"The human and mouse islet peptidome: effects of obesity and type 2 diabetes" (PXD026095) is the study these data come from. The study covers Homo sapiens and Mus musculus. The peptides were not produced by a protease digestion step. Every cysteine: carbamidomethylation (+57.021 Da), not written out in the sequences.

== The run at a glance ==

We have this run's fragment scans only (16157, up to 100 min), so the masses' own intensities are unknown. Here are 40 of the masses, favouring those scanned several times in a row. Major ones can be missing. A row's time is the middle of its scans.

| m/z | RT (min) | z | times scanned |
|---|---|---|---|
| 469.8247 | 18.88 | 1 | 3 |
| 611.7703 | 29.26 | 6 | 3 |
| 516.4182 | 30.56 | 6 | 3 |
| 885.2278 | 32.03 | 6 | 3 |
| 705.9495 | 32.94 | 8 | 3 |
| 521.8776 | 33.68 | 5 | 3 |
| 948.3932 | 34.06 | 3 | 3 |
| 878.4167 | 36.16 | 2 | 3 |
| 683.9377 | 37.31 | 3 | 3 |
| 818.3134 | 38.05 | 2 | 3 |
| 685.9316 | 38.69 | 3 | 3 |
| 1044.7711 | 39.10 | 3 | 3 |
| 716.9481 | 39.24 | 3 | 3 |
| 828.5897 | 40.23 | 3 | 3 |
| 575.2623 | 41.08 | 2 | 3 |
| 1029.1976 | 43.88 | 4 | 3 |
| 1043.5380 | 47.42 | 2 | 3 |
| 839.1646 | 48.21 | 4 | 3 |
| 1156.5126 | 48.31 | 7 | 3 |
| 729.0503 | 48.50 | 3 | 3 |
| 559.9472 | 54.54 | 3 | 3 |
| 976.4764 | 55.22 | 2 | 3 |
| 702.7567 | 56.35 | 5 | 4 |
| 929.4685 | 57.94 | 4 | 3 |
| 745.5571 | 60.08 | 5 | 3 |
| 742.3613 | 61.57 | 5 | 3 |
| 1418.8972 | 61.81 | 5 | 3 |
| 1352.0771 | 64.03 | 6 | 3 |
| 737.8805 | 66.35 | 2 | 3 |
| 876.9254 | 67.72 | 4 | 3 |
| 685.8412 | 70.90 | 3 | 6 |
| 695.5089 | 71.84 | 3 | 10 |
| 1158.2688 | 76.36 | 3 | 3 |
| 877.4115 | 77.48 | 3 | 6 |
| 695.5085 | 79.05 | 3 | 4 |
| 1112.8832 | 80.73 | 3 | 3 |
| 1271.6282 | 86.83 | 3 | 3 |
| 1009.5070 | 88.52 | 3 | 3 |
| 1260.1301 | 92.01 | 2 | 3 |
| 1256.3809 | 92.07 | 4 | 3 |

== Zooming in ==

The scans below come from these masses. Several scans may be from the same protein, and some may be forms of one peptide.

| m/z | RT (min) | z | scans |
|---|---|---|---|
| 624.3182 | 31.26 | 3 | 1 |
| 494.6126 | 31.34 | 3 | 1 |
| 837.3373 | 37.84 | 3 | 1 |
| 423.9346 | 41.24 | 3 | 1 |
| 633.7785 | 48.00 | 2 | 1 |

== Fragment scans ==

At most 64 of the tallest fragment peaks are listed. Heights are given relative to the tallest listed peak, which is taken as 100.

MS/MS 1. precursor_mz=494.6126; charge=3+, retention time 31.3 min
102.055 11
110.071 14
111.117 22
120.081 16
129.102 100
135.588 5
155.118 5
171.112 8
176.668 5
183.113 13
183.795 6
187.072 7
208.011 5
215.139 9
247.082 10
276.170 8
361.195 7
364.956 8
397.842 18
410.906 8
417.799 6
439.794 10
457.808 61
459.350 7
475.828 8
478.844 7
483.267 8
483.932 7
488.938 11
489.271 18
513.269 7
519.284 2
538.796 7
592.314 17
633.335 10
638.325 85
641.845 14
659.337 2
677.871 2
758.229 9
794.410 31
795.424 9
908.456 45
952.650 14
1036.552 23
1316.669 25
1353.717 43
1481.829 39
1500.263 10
Ranked matches:
- KAVFKNGVSQRTF, 99%
From: Carboxypeptidase Q (Cpq, Q9WVJ3, Mus musculus)
Marked peaks:
120.08,imm(F)
183.11,b2-NH3
488.94,parent-NH3(3+)
489.27,parent-NH3(3+) iso1
592.31,y10(2+)
633.34,y11-NH3(2+)
638.33,y5
641.85,y11(2+)
794.41,y7
795.42,y7 iso1
908.46,y8
1036.55,y9
1353.72,y12
1481.83,parent

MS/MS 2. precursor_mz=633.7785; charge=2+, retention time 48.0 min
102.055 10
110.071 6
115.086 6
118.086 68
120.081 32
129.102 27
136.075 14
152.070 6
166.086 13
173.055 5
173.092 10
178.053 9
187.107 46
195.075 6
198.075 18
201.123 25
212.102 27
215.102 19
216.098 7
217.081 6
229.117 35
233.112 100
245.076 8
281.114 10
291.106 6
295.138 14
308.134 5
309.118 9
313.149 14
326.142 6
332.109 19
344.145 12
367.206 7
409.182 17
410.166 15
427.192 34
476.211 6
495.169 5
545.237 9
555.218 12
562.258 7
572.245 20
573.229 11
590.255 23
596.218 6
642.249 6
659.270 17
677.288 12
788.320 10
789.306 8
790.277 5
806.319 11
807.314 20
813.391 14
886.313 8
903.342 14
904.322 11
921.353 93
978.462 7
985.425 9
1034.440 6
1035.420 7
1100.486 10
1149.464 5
Ranked matches:
- NPNTYSEDLDV, 99%
From: Proenkephalin-B (Pdyn, O35417, Mus musculus)
Marked peaks:
102.06,imm(E)
118.09,y1
136.08,imm(Y)
195.08,b2-NH3
201.12,internal DL-CO
212.10,b2
215.10,y2-H2O
216.10,internal NT
217.08,internal SE
229.12,internal DL
233.11,y2
245.08,internal ED
295.14,internal PNT-H2O
308.13,b3-H2O
309.12,b3-NH3
313.15,internal PNT
326.14,b3
332.11,internal SED
344.15,internal DLD
409.18,b4-H2O
410.17,b4-NH3
427.19,b4
476.21,internal PNTY
495.17,internal YSED
562.26,a5
572.25,b5-H2O
573.23,b5-NH3
590.26,b5
659.27,b6-H2O
677.29,b6
788.32,b7-H2O
789.31,b7-NH3
903.34,b8-H2O
904.32,b8-NH3
921.35,b8
1034.44,b9
1149.46,b10

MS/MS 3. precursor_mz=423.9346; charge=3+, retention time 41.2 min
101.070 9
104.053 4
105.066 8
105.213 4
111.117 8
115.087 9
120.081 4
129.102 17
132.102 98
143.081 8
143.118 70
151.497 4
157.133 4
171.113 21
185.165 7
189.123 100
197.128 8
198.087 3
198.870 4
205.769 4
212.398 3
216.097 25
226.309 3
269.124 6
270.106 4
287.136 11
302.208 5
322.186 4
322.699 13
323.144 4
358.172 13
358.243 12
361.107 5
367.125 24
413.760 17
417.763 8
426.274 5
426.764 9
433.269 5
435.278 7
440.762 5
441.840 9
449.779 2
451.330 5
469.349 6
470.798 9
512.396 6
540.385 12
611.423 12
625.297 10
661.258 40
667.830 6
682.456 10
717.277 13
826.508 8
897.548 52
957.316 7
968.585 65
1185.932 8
Ranked matches:
- KKLVAASQAALGL, 99%
From: Albumin (ALB, P02768, Homo sapiens)
Marked peaks:
101.07,imm(Q)
115.09,internal AA-CO
129.10,b2(2+)
132.10,y1
143.08,internal AA
171.11,y2-H2O
189.12,y2
198.09,internal SQ-H2O
216.10,internal SQ
269.12,internal ASQ-H2O
287.14,internal ASQ
302.21,y3
358.17,internal AASQ
413.76,b8(2+)
440.76,b9-NH3(2+)
469.35,b4
512.40,a5
540.39,b5
611.42,b6
826.51,b8
897.55,b9
968.59,b10

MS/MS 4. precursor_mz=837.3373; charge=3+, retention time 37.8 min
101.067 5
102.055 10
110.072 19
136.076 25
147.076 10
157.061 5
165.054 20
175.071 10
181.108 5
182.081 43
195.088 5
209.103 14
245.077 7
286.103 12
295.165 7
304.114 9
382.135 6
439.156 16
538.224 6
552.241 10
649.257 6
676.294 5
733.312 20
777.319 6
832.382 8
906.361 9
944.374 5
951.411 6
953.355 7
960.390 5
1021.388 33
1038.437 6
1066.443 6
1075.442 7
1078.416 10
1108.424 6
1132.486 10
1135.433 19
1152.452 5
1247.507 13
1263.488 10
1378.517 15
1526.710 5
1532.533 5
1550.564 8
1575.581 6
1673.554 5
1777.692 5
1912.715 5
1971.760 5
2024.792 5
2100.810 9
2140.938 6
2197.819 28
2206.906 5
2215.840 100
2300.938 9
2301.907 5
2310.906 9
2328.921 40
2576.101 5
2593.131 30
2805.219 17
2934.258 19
Ranked matches:
- SSEMARDEDGGQDGDQVGHEDLY, 99%
From: Proenkephalin-B (Pdyn, O35417, Mus musculus)
Marked peaks:
102.06,imm(E)
110.07,imm(H)
136.08,imm(Y)
147.08,a2
157.06,b2-H2O
175.07,b2
182.08,y1
195.09,internal GH
245.08,internal DE
286.10,b3-H2O
295.17,y2
304.11,b3
382.14,internal HED
439.16,internal GHED
676.29,y5
733.31,y6
777.32,b7
832.38,y7
906.36,b8
1021.39,b9
1038.44,y19(2+)
1078.42,b10
1108.42,b21(2+)
1132.49,y10
1135.43,b11
1247.51,y11
1263.49,b12
1378.52,b13
1550.56,b15
1777.69,b17
1971.76,b19
2100.81,b20
2197.82,b21-H2O
2206.91,y20
2215.84,b21
2300.94,a22
2301.91,a22 iso1
2310.91,b22-H2O
2328.92,b22

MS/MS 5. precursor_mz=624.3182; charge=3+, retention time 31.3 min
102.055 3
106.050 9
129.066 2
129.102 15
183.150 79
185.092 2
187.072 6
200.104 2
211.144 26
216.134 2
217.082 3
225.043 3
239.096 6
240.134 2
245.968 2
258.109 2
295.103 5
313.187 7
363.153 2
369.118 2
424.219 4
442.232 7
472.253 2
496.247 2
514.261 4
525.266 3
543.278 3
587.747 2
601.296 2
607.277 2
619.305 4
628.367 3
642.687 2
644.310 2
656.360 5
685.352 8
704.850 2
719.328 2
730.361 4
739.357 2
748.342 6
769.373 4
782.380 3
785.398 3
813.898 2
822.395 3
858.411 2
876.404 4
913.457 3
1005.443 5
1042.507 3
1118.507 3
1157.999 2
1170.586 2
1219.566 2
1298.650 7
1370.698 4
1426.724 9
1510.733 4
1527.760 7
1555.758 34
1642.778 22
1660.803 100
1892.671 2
Ranked matches:
- PLPSKETIEQEKQAGES, 99%
From: Thymosin beta-4 (Tmsb4x, P20065, Mus musculus)
Marked peaks:
102.06,imm(E)
106.05,y1
129.07,internal AG
183.15,a2
185.09,internal PS
187.07,internal GE
200.10,internal QA
211.14,b2
216.13,internal SK
217.08,y2-H2O
258.11,internal EQ
313.19,internal PSK
363.15,y4
442.23,internal PSKE
514.26,internal QEKQ
543.28,internal PSKET
601.30,y6-H2O
619.31,y6
656.36,internal PSKETI
748.34,y7
782.38,y14(2+)
822.40,y15-NH3(2+)
858.41,y8-H2O
876.40,y8
1005.44,y9
1118.51,y10
1219.57,y11
1642.78,y15-H2O
1660.80,y15

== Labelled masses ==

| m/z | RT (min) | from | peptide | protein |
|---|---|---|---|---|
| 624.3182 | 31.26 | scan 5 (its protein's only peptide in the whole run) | PLPSKETIEQEKQAGES | Tmsb4x (rests on one peptide) |
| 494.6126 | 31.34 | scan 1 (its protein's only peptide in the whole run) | KAVFKNGVSQRTF | Cpq (rests on one peptide) |
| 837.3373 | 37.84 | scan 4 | SSEMARDEDGGQDGDQVGHEDLY | Pdyn |
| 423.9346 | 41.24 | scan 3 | KKLVAASQAALGL | ALB |
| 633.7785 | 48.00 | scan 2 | NPNTYSEDLDV | Pdyn |

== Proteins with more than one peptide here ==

- Scans 2 and 4: 2 peptides of Proenkephalin-B (Pdyn, O35417, Mus musculus). These scans cover residues 177-199 and 238-248 of its 248 residues.